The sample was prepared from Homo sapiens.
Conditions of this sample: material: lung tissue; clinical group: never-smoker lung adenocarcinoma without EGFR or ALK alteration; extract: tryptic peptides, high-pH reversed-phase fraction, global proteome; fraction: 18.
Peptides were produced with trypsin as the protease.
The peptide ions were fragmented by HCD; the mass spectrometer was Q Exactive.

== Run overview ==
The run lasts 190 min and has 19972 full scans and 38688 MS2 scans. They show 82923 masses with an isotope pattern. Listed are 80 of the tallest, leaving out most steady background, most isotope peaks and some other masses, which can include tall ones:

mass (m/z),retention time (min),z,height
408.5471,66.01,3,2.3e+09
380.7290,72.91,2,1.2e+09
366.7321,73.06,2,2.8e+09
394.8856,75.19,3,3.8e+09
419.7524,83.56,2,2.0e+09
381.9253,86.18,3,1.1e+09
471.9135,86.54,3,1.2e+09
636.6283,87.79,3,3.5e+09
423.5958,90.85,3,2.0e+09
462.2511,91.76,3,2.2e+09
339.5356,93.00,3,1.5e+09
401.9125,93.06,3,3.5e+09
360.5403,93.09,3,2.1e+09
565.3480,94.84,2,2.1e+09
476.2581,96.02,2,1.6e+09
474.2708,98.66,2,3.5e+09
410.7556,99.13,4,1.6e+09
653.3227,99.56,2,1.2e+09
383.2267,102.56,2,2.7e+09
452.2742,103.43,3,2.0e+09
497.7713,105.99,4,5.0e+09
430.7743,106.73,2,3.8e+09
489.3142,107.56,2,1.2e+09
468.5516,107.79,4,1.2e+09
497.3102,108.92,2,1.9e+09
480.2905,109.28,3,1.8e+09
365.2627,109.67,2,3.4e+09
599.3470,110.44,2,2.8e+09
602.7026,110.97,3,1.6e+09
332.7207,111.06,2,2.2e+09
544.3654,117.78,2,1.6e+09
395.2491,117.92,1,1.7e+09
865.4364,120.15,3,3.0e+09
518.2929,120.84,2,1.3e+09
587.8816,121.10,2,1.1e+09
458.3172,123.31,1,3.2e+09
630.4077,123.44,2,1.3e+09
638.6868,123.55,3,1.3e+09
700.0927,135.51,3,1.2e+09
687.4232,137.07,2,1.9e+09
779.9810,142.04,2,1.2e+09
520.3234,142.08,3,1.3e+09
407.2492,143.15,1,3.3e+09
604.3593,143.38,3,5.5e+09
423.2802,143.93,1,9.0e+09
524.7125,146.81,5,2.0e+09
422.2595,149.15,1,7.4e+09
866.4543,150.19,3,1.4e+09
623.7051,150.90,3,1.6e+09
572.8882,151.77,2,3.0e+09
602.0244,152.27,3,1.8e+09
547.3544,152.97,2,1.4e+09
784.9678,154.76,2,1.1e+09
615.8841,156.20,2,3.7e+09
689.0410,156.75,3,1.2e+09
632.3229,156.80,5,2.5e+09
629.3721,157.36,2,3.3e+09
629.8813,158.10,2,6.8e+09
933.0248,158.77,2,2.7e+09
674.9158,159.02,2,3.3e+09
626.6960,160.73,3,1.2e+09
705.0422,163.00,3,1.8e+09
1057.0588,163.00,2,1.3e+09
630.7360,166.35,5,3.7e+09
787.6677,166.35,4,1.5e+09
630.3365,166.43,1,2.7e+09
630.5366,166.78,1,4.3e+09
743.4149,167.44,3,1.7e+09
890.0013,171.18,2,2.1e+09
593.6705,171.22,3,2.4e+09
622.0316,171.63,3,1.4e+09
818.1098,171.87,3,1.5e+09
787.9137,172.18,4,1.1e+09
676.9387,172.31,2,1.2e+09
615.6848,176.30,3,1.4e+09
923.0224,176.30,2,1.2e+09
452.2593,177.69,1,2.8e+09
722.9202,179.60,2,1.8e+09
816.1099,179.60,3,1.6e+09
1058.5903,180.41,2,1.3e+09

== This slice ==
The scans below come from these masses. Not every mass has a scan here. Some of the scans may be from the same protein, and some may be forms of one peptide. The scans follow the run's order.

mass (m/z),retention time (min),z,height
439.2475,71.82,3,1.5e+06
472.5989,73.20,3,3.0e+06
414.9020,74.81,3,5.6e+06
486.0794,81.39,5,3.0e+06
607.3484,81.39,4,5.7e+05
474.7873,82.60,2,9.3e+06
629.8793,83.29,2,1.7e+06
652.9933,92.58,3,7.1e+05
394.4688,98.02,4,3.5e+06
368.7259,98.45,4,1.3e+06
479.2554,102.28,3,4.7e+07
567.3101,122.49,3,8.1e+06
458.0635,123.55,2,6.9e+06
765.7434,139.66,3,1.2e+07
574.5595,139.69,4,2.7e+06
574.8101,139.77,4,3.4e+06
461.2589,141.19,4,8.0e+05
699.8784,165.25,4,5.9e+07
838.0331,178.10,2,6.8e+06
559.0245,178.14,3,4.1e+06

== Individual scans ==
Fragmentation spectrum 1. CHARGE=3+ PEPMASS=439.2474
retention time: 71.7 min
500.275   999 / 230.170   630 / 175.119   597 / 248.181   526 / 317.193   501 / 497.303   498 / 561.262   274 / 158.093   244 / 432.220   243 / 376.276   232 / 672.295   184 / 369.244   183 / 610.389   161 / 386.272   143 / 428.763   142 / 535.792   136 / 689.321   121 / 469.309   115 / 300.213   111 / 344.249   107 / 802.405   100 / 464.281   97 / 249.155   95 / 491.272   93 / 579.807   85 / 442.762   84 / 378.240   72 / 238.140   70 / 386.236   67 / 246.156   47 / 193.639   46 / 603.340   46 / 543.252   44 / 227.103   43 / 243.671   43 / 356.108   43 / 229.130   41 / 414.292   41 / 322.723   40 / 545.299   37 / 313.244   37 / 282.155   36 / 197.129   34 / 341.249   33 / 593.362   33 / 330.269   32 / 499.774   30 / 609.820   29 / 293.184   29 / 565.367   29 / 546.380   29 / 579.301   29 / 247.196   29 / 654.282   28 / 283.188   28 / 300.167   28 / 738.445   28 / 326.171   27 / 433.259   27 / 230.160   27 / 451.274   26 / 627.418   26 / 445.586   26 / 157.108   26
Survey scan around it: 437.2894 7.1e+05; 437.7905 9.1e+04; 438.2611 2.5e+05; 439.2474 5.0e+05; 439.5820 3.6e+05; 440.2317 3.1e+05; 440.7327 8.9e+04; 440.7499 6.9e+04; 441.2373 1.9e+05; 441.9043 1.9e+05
Putative peptide: [+229.1629]-RQLQEDAAR - 0.99
Source protein: Spectrin beta chain, non-erythrocytic 1 (SPTBN1, Q01082)
Peaks accounted for:
y1-18 157.108
y1-17 158.093
y1 175.119
b1^2+ 193.639
y2-17 229.130
intact tag 230.170
y2 246.156
b2-17^2+ 249.155
y3-17 300.167
y3 317.193
b4^2+ 378.240
b1 386.272
y4 432.220
b5^2+ 442.762
b6-18^2+ 491.272
b2-17 497.303
b6^2+ 500.275
b7^2+ 535.792
y5-18 543.252
y5 561.262
b3-17 610.389
b3 627.418
y6-17 672.295
y6 689.321
b4-17 738.445
y7 802.405

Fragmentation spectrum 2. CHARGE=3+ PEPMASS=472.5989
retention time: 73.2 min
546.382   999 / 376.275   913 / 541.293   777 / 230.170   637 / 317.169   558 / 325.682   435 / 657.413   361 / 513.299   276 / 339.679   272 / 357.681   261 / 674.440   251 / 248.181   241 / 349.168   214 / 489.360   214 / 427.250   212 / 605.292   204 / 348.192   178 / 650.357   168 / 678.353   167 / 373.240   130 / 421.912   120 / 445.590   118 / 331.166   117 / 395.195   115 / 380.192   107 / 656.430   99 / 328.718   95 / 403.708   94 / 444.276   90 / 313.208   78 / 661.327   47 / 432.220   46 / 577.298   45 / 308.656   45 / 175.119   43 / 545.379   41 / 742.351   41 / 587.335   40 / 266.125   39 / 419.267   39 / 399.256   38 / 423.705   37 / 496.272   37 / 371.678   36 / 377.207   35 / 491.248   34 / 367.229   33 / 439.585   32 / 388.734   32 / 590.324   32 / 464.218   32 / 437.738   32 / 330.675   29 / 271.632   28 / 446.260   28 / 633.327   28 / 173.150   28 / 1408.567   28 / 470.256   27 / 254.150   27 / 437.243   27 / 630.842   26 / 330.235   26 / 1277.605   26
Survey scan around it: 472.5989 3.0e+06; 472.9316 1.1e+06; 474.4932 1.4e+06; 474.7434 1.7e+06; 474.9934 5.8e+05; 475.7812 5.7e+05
Putative peptide: [+229.1629]-M[+15.9949]NNHQGIK[+229.1629] - 0.99
Source protein: Spectrin beta chain, non-erythrocytic 1 (SPTBN1, Q01082)
Peaks accounted for:
intact tag 230.170
b4^2+ 371.678
y1 376.275
b1 377.207
b2-64 427.250
b6^2+ 464.218
y2 489.360
b2 491.248
b3-64 541.293
y3 546.382
a3 577.298
b3 605.292
y4-18 656.430
y4-17 657.413
y4 674.440
b4-64 678.353
b4 742.351

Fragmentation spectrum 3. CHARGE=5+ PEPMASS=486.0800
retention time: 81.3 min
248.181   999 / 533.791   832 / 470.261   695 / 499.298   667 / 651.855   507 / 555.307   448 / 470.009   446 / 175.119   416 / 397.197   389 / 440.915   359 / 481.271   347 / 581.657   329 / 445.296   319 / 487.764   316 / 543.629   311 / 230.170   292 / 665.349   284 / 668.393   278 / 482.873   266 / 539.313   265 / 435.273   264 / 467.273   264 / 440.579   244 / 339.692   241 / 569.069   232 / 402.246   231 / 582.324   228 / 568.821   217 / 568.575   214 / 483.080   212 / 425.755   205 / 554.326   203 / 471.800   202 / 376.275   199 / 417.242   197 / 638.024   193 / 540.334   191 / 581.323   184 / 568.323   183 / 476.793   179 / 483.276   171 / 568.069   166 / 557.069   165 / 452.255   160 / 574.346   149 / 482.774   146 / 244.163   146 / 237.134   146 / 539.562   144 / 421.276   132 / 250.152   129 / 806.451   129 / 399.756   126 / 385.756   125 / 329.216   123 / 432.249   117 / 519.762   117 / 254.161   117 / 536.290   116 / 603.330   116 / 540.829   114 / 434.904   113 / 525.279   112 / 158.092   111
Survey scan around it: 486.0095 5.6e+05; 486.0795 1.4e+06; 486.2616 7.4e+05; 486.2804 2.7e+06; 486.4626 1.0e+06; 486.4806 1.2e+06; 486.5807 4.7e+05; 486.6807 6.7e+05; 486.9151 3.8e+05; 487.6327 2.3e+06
Putative peptide: [+229.1629]-REGLLATHPRPGQERPGVAR - 0.90
Source protein: Microtubule-associated protein 1S (MAP1S, Q66K74)
Peaks accounted for:
y1-17 158.092
y1 175.119
intact tag 230.170
y5^2+ 250.152
b5^2+ 399.756
y4 402.246
b6^2+ 435.273
y12^3+ 440.579
y12^3+ isotope 440.915
b7-18^2+ 476.793
y5 499.298
y10-17^2+ 525.279
y10^2+ 533.791
int(PRPGQ) 536.290
y15^3+ 543.629
b8^2+ 554.326
b3-17 555.307
y16^3+ 581.323
y16^3+ isotope 581.657
y11-17^2+ 603.330
y18^3+ 638.024
y12-17^2+ 651.855
b4-17 668.393

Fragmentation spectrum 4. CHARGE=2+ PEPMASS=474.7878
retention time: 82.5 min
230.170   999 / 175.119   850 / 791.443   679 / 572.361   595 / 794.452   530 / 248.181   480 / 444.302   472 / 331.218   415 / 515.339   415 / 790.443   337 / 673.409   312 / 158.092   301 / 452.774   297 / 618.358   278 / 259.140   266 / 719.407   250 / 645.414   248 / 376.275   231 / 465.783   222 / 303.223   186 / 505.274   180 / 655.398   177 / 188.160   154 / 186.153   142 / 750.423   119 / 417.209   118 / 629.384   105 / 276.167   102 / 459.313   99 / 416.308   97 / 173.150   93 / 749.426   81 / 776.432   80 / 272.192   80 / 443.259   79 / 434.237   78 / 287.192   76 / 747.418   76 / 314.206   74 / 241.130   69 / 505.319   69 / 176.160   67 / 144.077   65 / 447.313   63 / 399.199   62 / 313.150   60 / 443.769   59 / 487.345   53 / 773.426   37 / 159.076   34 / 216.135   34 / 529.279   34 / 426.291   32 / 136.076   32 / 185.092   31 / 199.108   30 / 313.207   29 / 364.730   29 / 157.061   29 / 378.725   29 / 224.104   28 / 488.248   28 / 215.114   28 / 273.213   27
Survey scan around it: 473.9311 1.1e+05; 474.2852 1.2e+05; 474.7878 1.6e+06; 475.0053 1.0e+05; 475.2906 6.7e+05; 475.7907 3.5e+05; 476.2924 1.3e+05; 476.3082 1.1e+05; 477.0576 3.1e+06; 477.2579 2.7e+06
Putative peptide: [+229.1629]-TIAGTTR - 0.99
Source protein: Apolipoprotein L3 (APOL3, O95236)
Peaks accounted for:
y1-17 158.092
int(GT) 159.076
y1 175.119
intact tag 230.170
y2-17 259.140
y2 276.167
a1 303.223
b1 331.218
a2 416.308
y4-17 417.209
b2-18 426.291
y4 434.237
b2 444.302
precursor-18^2+ 465.783
a3 487.345
y5-17 488.248
y5 505.274
b3 515.339
b4 572.361
y6 618.358
a5 645.414
b5-18 655.398
b5 673.409

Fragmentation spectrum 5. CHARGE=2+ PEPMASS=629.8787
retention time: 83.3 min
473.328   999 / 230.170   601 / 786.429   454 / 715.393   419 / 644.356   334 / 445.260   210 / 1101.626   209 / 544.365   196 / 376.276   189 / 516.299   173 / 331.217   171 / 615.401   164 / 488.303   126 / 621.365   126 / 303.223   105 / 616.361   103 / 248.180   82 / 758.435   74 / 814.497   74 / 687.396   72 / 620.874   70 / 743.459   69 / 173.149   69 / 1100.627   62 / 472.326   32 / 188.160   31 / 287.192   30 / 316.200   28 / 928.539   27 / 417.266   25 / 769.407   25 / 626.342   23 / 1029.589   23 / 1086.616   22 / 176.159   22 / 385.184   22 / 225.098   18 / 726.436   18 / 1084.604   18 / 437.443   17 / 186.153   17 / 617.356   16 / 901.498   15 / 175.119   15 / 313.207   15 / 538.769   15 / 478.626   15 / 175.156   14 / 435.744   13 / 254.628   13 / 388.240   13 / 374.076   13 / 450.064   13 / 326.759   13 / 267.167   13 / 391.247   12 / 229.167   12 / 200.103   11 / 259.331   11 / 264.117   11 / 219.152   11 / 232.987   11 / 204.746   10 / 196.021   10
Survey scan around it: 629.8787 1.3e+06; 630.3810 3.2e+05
Putative peptide: [+229.1629]-TNAQAAPK[+229.1629] - 0.99
Source protein: Microtubule-associated protein 1S (MAP1S, Q66K74)
Peaks accounted for:
int(AQ) 200.103
intact tag 230.170
a1 303.223
b1 331.217
y1 376.276
int(NAQA) 385.184
a2 417.266
b2 445.260
y2 473.328
a3 488.303
b3 516.299
y3 544.365
y4 615.401
a4 616.361
precursor-18^2+ 620.874
precursor-17^2+ 621.365
b4-18 626.342
b4 644.356
a5 687.396
b5 715.393
y5-17 726.436
y5 743.459
a6 758.435
b6-17 769.407
b6 786.429
y6 814.497
y7 928.539

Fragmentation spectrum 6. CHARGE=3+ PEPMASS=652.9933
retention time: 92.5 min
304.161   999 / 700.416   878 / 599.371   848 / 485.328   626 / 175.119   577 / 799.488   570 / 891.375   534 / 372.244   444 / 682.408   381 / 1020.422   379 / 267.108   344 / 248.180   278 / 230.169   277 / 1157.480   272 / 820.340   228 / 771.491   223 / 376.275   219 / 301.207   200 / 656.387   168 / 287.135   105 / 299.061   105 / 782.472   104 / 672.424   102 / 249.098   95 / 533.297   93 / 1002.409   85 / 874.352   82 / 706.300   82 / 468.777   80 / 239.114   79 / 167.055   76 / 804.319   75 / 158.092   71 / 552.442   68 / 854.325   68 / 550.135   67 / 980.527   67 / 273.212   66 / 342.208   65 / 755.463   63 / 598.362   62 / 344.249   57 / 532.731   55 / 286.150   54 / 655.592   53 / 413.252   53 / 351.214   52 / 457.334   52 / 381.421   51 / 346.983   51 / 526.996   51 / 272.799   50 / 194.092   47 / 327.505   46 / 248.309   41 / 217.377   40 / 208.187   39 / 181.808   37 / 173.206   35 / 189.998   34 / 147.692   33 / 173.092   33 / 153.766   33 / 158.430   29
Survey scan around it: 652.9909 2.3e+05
Putative peptide: [+229.1629]-AALNTVHEANGTEDER with an M+1 precursor - 0.99
Source protein: Isoform 2 of LIM and senescent cell antigen-like-containing domain protein 3 (LIMS3, P0CW19-2) (or a close relative)
Peaks accounted for:
y1-17 158.092
y1 175.119
intact tag 230.169
int(HE-28) 239.114
int(HE-18) 249.098
int(HE) 267.108
a1 273.212
y2-18 286.150
y2-17 287.135
b1 301.207
y2 304.161
a2 344.249
b2 372.244
a3 457.334
b7^2+ 468.777
b3 485.328
b8^2+ 533.297
b4 599.371
a5 672.424
b5-18 682.408
b5 700.416
y6 706.300
a6 771.491
b6 799.488
y7 820.340
y8-17 874.352
y8 891.375
y9-18 1002.409
y9 1020.422
y10 1157.480

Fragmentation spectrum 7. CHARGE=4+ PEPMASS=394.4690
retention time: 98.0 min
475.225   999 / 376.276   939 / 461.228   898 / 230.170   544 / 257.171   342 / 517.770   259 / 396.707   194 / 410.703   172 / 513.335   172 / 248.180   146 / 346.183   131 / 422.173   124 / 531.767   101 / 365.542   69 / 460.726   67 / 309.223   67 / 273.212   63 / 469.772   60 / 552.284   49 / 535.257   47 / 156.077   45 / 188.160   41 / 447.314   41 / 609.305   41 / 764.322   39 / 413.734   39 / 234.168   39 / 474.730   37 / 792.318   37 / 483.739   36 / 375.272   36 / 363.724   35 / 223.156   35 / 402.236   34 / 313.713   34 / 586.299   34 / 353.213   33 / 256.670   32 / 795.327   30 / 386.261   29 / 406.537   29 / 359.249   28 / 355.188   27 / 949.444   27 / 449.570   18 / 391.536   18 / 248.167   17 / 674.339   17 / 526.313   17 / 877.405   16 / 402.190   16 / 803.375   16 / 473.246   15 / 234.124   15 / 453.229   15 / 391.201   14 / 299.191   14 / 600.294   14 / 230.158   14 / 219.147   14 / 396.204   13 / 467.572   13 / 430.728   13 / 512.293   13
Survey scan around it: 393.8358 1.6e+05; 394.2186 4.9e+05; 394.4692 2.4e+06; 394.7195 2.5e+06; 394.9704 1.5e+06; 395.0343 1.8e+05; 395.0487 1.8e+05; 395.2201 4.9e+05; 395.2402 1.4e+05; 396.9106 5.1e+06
Putative peptide: [+229.1629]-ESESASELHK[+229.1629] - 0.80
Source protein: Chromodomain-helicase-DNA-binding protein 1-like (CHD1L, Q86WJ1), if the peptide is right
Peaks accounted for:
intact tag 230.170
y2^2+ 257.171
y3^2+ 313.713
y1-17 359.249
y1 376.276
y2 513.335
b9^2+ 600.294

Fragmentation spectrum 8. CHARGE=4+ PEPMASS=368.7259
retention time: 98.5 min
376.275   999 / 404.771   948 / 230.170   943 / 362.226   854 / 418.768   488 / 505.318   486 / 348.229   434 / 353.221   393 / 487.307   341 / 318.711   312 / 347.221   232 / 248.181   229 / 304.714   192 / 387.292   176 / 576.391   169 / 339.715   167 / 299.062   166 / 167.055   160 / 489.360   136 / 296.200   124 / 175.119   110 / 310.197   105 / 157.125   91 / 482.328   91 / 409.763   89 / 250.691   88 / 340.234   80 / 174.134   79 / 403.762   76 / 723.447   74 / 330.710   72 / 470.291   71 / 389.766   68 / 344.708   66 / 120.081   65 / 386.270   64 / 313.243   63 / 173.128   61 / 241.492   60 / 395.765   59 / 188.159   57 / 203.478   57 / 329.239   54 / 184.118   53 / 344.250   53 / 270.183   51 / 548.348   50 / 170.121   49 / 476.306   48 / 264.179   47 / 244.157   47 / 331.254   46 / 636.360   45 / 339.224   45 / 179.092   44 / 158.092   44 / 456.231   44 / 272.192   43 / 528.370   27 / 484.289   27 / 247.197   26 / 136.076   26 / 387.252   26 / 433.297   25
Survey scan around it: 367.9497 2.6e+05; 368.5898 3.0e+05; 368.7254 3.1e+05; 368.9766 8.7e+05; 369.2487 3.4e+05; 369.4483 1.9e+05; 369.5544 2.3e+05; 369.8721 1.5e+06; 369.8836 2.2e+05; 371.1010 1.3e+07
Putative peptide: [+229.1629]-RIHSLMEK[+229.1629] - 0.99
Source protein: Probable ATP-dependent RNA helicase DDX60 (DDX60, Q8IY21)
Peaks accounted for:
intact tag 230.170
y2-18^2+ 244.157
b3-17^2+ 310.197
b3^2+ 318.711
b4-18^2+ 353.221
b4^2+ 362.226
y1 376.275
b1 386.270
b5-18^2+ 409.763
b5^2+ 418.768
b2-17 482.328
b6^2+ 484.289
y2-18 487.307
y2 505.318
y3 636.360
b4 723.447

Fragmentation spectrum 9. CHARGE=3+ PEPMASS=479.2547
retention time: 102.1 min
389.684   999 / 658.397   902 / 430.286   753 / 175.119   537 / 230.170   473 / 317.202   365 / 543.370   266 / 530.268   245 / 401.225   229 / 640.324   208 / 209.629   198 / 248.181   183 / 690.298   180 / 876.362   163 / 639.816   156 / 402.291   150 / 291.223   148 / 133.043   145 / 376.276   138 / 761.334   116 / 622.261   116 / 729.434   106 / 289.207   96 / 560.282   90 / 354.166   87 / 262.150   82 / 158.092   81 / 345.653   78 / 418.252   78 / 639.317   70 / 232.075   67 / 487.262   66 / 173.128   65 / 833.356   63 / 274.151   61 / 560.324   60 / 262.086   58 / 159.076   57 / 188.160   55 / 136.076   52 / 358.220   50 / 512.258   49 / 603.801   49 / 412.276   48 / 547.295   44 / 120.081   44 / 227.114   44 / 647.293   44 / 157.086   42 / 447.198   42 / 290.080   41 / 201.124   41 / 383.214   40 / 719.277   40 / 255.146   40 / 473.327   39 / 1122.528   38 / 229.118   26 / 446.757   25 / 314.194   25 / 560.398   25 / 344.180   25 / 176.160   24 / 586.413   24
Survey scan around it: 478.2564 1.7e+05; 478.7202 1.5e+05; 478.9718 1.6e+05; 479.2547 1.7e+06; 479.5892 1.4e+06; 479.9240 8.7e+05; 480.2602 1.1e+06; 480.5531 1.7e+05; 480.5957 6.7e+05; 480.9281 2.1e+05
Putative peptide: [+229.1629]-SLLDAC[+57.0215]ESRR - 0.99
Source protein: Spectrin beta chain, non-erythrocytic 1 (SPTBN1, Q01082)
Peaks accounted for:
immonium C(cam) 133.043
y1-17 158.092
y1 175.119
int(LD-28) 201.124
y3^2+ 209.629
int(LD) 229.118
intact tag 230.170
int(AC[+57.0215]) 232.075
int(C[+57.0215]E-28) 262.086
y4^2+ 274.151
a1 289.207
int(C[+57.0215]E) 290.080
y2-17 314.194
b1 317.202
y5-17^2+ 345.653
y5^2+ 354.166
y6^2+ 389.684
y3-17 401.225
a2 402.291
b2-18 412.276
y3 418.252
b2 430.286
y7^2+ 447.198
y4-17 530.268
b3 543.370
y4 547.295
y9^2+ 560.282
b4 658.397
y5-17 690.298
b5 729.434
y6-17 761.334
y7-17 876.362

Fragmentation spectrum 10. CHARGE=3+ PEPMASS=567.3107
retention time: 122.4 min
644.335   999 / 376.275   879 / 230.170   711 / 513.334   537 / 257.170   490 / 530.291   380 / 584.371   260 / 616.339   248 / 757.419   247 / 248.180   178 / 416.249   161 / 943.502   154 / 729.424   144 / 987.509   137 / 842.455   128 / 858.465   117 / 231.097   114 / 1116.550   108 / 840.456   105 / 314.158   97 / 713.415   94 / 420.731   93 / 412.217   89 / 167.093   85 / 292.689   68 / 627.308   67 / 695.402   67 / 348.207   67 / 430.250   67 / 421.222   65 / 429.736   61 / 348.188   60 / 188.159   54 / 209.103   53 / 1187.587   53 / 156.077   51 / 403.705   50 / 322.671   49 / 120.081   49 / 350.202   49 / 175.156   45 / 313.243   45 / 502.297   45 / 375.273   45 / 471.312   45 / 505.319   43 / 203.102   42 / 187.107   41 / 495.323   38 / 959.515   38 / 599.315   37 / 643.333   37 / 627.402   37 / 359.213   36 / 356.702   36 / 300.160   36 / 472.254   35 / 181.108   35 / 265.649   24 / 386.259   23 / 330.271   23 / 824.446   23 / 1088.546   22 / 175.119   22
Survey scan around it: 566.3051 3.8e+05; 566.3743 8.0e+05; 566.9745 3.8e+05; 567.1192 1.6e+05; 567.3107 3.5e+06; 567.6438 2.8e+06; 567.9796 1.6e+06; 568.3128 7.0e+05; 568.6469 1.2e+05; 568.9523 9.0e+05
Putative peptide: [+229.1629]-WNNITEEAHK[+229.1629] - 0.99
Source protein: Probable ATP-dependent RNA helicase DDX60 (DDX60, Q8IY21)
Peaks accounted for:
int(AH-28) 181.108
int(TE-28) 203.102
int(AH) 209.103
intact tag 230.170
int(TE) 231.097
y2^2+ 257.170
y3^2+ 292.689
y4-18^2+ 348.207
y1 376.275
b1 416.249
y6^2+ 472.254
y2-18 495.323
a2 502.297
y2 513.334
b2 530.291
y3 584.371
a3 616.339
b3-17 627.308
b3 644.335
y4-18 695.402
y4 713.415
a4 729.424
b4 757.419
y5-18 824.446
b5-18 840.456
y5 842.455
b5 858.465
y6 943.502
a6 959.515
b6 987.509
b7 1116.550
b8 1187.587

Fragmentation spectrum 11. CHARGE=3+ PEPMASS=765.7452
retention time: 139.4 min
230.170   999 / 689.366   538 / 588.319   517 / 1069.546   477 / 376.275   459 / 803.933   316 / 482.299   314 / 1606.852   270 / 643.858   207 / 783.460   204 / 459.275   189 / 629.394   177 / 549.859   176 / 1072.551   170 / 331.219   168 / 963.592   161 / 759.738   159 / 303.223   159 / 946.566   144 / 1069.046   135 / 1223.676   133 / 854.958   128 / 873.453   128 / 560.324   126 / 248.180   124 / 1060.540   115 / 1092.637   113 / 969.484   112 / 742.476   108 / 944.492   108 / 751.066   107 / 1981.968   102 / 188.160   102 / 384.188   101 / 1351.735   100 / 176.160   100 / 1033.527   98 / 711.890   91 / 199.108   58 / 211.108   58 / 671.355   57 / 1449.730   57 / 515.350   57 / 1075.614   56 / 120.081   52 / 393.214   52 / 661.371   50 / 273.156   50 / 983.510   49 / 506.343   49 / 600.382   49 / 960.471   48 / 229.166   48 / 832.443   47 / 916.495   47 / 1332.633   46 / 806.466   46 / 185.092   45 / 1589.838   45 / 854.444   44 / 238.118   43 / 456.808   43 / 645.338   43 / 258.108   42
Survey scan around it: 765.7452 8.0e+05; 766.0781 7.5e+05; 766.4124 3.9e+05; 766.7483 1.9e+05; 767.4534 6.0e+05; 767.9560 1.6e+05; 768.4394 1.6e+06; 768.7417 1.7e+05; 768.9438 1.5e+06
Putative peptide: [+229.1629]-TQETPSAQMEGFLNRK[+229.1629] - 0.99
Source protein: Spectrin beta chain, non-erythrocytic 1 (SPTBN1, Q01082)
Peaks accounted for:
immonium F 120.081
int(PS) 185.092
int(TP) 199.108
intact tag 230.170
int(QE) 258.108
a1 303.223
b1 331.219
y1 376.275
int(PSAQ) 384.188
b2 459.275
y6^2+ 482.299
y2-17 515.350
a3 560.324
b3 588.319
y3-17 629.394
a4 661.371
b4-18 671.355
b4 689.366
y10^2+ 711.890
y4-17 742.476
precursor-18^3+ 759.738
y12^2+ 803.933
b6 873.453
a7 916.495
b7 944.492
y6-17 946.566
b15^2+ 960.471
y6 963.592
b8 1072.551
y7-17 1075.614
y7 1092.637
y8 1223.676
b10 1332.633
y9 1351.735
y12-17 1589.838
y12 1606.852

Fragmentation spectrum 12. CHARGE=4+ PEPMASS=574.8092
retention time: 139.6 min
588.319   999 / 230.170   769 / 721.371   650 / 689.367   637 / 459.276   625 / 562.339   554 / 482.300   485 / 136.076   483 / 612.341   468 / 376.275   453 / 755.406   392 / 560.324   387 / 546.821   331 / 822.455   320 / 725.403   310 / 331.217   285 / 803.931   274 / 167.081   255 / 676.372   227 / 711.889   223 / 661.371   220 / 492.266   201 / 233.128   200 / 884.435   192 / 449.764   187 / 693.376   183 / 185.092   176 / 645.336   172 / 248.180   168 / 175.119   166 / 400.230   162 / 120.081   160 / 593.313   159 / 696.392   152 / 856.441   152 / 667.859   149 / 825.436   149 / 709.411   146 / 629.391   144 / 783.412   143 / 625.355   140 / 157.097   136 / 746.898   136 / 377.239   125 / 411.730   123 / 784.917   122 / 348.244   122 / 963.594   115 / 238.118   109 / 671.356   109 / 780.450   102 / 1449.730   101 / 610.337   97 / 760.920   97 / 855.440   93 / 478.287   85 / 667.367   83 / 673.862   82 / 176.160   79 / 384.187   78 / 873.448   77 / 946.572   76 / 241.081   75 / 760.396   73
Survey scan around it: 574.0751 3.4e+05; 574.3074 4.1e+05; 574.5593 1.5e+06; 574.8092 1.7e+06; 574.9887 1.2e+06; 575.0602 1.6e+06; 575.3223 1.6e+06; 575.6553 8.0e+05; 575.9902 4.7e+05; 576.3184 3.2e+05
Putative peptide: [+229.1629]-TQETPSAQMEGFLNRK[+229.1629] with an M+1 precursor - 0.99
Source protein: Spectrin beta chain, non-erythrocytic 1 (SPTBN1, Q01082)
Peaks accounted for:
immonium F 120.081
int(PS-28) 157.097
int(PS-18) 167.081
int(PS) 185.092
intact tag 230.170
b1 331.217
y1 376.275
int(PSAQ) 384.187
b2 459.276
y6^2+ 482.300
y7^2+ 546.821
a3 560.324
b3 588.319
y8^2+ 612.341
y3-17 629.391
a4 661.371
y9-18^2+ 667.367
y9-17^2+ 667.859
b4-18 671.356
y9^2+ 676.372
b4 689.367
y10^2+ 711.889
y11-17^2+ 746.898
y11^2+ 755.406
y12^2+ 803.931
b6-18 855.440
b6-18 isotope 856.441
b6 873.448
y6-17 946.572
y6 963.594

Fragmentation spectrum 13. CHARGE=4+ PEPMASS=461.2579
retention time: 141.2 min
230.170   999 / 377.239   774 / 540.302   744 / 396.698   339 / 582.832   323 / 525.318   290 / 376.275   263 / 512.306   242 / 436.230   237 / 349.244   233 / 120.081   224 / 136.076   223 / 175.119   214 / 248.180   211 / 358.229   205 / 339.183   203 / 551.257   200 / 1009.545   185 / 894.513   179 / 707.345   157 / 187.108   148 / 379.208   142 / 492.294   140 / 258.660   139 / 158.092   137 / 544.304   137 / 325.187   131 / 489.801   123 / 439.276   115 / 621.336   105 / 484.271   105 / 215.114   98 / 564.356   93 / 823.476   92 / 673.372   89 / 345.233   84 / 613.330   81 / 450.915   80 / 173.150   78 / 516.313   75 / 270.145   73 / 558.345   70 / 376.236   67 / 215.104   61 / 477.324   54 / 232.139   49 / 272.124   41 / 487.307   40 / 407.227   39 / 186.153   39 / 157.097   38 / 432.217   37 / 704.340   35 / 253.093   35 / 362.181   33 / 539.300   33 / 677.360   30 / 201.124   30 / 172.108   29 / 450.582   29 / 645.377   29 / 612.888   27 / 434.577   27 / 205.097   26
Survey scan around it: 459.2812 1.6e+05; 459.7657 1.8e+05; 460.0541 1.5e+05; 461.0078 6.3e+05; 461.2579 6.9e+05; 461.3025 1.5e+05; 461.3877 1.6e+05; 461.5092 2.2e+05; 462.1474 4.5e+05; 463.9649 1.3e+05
Putative peptide: [+229.1629]-FYHDAK[+229.1629]EIFGR with an M+1 precursor - 0.99
Source protein: Spectrin beta chain, non-erythrocytic 1 (SPTBN1, Q01082)
Peaks accounted for:
immonium F 120.081
immonium Y 136.076
y1-17 158.092
y1 175.119
int(FG) 205.097
y2-17 215.114
intact tag 230.170
y2 232.139
int(HD) 253.093
b3^2+ 339.183
a1 349.244
y3-17 362.181
b1 377.239
y3 379.208
b4^2+ 396.698
b5^2+ 432.217
y9^3+ 434.577
b7^3+ 450.582
b7^3+ isotope 450.915
int(K[+229.1629]E) 487.307
y6^2+ 489.801
y4 492.294
a2 512.306
y7-18^2+ 516.313
y7^2+ 525.318
b2 540.302
int(AK[+229.1629]E) 558.345
y8^2+ 582.832
y5 621.336
int(DAK[+229.1629]E) 673.372
b3 677.360

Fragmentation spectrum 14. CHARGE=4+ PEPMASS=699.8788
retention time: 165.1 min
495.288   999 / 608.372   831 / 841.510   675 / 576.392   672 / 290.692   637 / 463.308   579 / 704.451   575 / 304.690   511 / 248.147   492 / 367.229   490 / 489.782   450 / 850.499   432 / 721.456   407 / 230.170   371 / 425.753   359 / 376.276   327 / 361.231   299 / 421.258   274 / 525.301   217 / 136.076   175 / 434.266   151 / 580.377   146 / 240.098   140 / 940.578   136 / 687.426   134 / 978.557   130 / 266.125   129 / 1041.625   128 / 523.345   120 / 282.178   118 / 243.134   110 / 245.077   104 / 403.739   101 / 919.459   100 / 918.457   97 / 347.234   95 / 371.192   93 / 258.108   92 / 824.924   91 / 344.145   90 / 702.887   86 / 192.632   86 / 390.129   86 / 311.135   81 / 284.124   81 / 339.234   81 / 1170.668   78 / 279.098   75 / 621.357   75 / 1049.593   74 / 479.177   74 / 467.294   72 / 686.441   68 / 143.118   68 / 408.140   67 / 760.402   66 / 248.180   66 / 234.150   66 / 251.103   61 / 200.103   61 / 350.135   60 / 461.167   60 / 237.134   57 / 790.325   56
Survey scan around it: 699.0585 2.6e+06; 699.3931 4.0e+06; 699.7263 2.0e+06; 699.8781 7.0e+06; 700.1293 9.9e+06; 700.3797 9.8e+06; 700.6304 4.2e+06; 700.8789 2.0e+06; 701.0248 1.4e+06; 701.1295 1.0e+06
Putative peptide: [+229.1629]-HQILEQAVEDYAETVHQLSK[+229.1629] - 0.99
Source protein: Spectrin beta chain, non-erythrocytic 1 (SPTBN1, Q01082)
Peaks accounted for:
immonium Y 136.076
int(QA) 200.103
intact tag 230.170
int(VH) 237.134
int(EQ-18) 240.098
int(LE) 243.134
int(ED) 245.077
b2^2+ 248.147
int(DY-28) 251.103
int(EQ) 258.108
int(HQ) 266.125
int(DY) 279.098
b3^2+ 304.690
a1 339.234
int(VED) 344.145
int(DYA) 350.135
b4^2+ 361.231
b1 367.229
int(LEQ) 371.192
y1 376.276
int(EDY-18) 390.129
int(EDY) 408.140
y5^2+ 421.258
b5^2+ 425.753
y2 463.308
a2 467.294
int(EDYA) 479.177
b6^2+ 489.782
b2 495.288
b7^2+ 525.301
y3 576.392
a3 580.377
b3 608.372
y9^2+ 621.357
y4-18 686.441
y4-17 687.426
y10^2+ 702.887
y4 704.451
b4 721.456
y11^2+ 760.402
y12^2+ 824.924
y5 841.510
b5 850.499
y6 940.578
b6 978.557
y7 1041.625
b7 1049.593
y8 1170.668

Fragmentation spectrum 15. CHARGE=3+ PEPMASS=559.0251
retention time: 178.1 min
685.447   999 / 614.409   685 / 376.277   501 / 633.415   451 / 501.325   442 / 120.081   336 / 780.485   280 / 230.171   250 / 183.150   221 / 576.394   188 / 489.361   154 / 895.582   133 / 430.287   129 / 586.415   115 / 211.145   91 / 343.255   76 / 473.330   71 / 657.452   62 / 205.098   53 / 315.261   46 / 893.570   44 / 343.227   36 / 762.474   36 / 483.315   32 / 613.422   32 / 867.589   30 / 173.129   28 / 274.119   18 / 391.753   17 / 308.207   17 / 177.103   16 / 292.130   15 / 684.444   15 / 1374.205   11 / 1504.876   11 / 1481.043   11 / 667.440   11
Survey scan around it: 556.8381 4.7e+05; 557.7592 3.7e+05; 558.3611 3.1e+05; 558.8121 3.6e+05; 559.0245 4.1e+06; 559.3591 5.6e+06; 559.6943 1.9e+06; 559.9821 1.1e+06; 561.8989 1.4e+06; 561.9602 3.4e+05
Putative peptide: [+229.1629]-LSALAPLFGSLK[+229.1629] - 0.99
Source protein: Probable ATP-dependent RNA helicase DDX60 (DDX60, Q8IY21)
Peaks accounted for:
immonium F 120.081
int(FG-28) 177.103
int(PL-28) 183.150
int(FG) 205.098
int(PL) 211.145
intact tag 230.171
int(FGS-18) 274.119
int(FGS) 292.130
y4-18^2+ 308.207
a1 315.261
b1 343.255
y1 376.277
b2 430.287
a3 473.330
b3-18 483.315
y2 489.361
b3 501.325
y3 576.394
a4 586.415
b4 614.409
y4 633.415
a5 657.452
b5-18 667.440
b5 685.447
y5-18 762.474
y5 780.485
a7 867.589
y6 893.570
b7 895.582

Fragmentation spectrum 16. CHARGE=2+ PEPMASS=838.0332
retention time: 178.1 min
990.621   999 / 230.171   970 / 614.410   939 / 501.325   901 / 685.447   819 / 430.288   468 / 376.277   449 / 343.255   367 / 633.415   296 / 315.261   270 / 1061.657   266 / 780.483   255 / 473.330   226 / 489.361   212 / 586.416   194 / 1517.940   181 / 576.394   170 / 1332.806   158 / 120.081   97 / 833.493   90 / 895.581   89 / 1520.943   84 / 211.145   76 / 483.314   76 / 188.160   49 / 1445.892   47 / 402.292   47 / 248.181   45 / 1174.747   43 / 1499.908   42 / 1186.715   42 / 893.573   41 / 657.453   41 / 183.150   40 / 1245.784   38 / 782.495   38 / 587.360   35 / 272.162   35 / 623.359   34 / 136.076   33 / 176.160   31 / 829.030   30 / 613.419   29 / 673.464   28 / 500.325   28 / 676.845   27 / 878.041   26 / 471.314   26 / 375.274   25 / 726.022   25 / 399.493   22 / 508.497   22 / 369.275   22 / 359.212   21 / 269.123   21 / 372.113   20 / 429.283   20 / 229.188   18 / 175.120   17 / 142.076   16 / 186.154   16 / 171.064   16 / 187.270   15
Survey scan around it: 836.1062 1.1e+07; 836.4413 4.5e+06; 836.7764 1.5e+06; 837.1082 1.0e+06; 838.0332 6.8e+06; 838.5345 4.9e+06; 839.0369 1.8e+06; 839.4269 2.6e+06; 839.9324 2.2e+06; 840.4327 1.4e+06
The same neutral mass as scan 15, in a different charge state and at about the same time. Recurring here: scan 15's b5, b7, y1, y2, y3, y4, y5 and y6.
Putative peptide: [+229.1629]-LSALAPLFGSLK[+229.1629] - 0.99
Source protein: Probable ATP-dependent RNA helicase DDX60 (DDX60, Q8IY21)
Peaks accounted for:
immonium F 120.081
int(PL-28) 183.150
int(PL) 211.145
intact tag 230.171
int(SAL) 272.162
a1 315.261
b1 343.255
y1 376.277
a2 402.292
b2 430.288
a3 473.330
b3-18 483.314
y2 489.361
b3 501.325
y3 576.394
a4 586.416
b4 614.410
y4 633.415
a5 657.453
b5 685.447
y5 780.483
b6 782.495
precursor-18^2+ 829.030
y6 893.573
b7 895.581
y7 990.621
y8 1061.657
y9 1174.747
b10 1186.715
y10 1245.784
y11 1332.806

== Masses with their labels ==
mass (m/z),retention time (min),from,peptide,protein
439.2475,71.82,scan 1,[+229.1629]-RQLQEDAAR,SPTBN1
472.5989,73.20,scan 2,[+229.1629]-M[+15.9949]NNHQGIK[+229.1629],SPTBN1
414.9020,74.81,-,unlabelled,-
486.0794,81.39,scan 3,[+229.1629]-REGLLATHPRPGQERPGVAR,MAP1S
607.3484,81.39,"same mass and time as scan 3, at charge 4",[+229.1629]-REGLLATHPRPGQERPGVAR,MAP1S
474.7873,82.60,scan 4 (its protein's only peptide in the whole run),[+229.1629]-TIAGTTR,APOL3 (rests on one peptide)
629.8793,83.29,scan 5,[+229.1629]-TNAQAAPK[+229.1629],MAP1S
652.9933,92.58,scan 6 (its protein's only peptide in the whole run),[+229.1629]-AALNTVHEANGTEDER with an M+1 precursor,LIMS3 (or a close relative) (rests on one peptide)
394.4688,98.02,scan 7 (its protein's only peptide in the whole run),[+229.1629]-ESESASELHK[+229.1629] (uncertain),"CHD1L, if the peptide is right (rests on one peptide)"
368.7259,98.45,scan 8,[+229.1629]-RIHSLMEK[+229.1629],DDX60
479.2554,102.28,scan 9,[+229.1629]-SLLDAC[+57.0215]ESRR,SPTBN1
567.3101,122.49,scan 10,[+229.1629]-WNNITEEAHK[+229.1629],DDX60
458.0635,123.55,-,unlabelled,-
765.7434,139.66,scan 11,[+229.1629]-TQETPSAQMEGFLNRK[+229.1629],SPTBN1
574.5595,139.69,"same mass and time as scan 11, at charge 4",[+229.1629]-TQETPSAQMEGFLNRK[+229.1629],SPTBN1
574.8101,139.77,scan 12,[+229.1629]-TQETPSAQMEGFLNRK[+229.1629] with an M+1 precursor,SPTBN1
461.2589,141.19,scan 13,[+229.1629]-FYHDAK[+229.1629]EIFGR with an M+1 precursor,SPTBN1
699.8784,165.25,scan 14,[+229.1629]-HQILEQAVEDYAETVHQLSK[+229.1629],SPTBN1
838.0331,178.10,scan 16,[+229.1629]-LSALAPLFGSLK[+229.1629],DDX60
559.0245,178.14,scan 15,[+229.1629]-LSALAPLFGSLK[+229.1629],DDX60

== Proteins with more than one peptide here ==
- Scans 1, 2, 9, 11, 12, 13 and 14: 6 peptides of Spectrin beta chain, non-erythrocytic 1 (SPTBN1, Q01082). These scans cover residues 1634-1653, 1810-1820, 1861-1869, 1895-1904, 1950-1957 and 2192-2207 of its 2364 residues.
- Scans 3 and 5: 2 peptides of Microtubule-associated protein 1S (MAP1S, Q66K74). These scans cover residues 484-503 and 554-561 of its 1059 residues.
- Scans 8, 10, 15 and 16: 3 peptides of Probable ATP-dependent RNA helicase DDX60 (DDX60, Q8IY21). These scans cover residues 223-244 and 675-682 of its 1712 residues.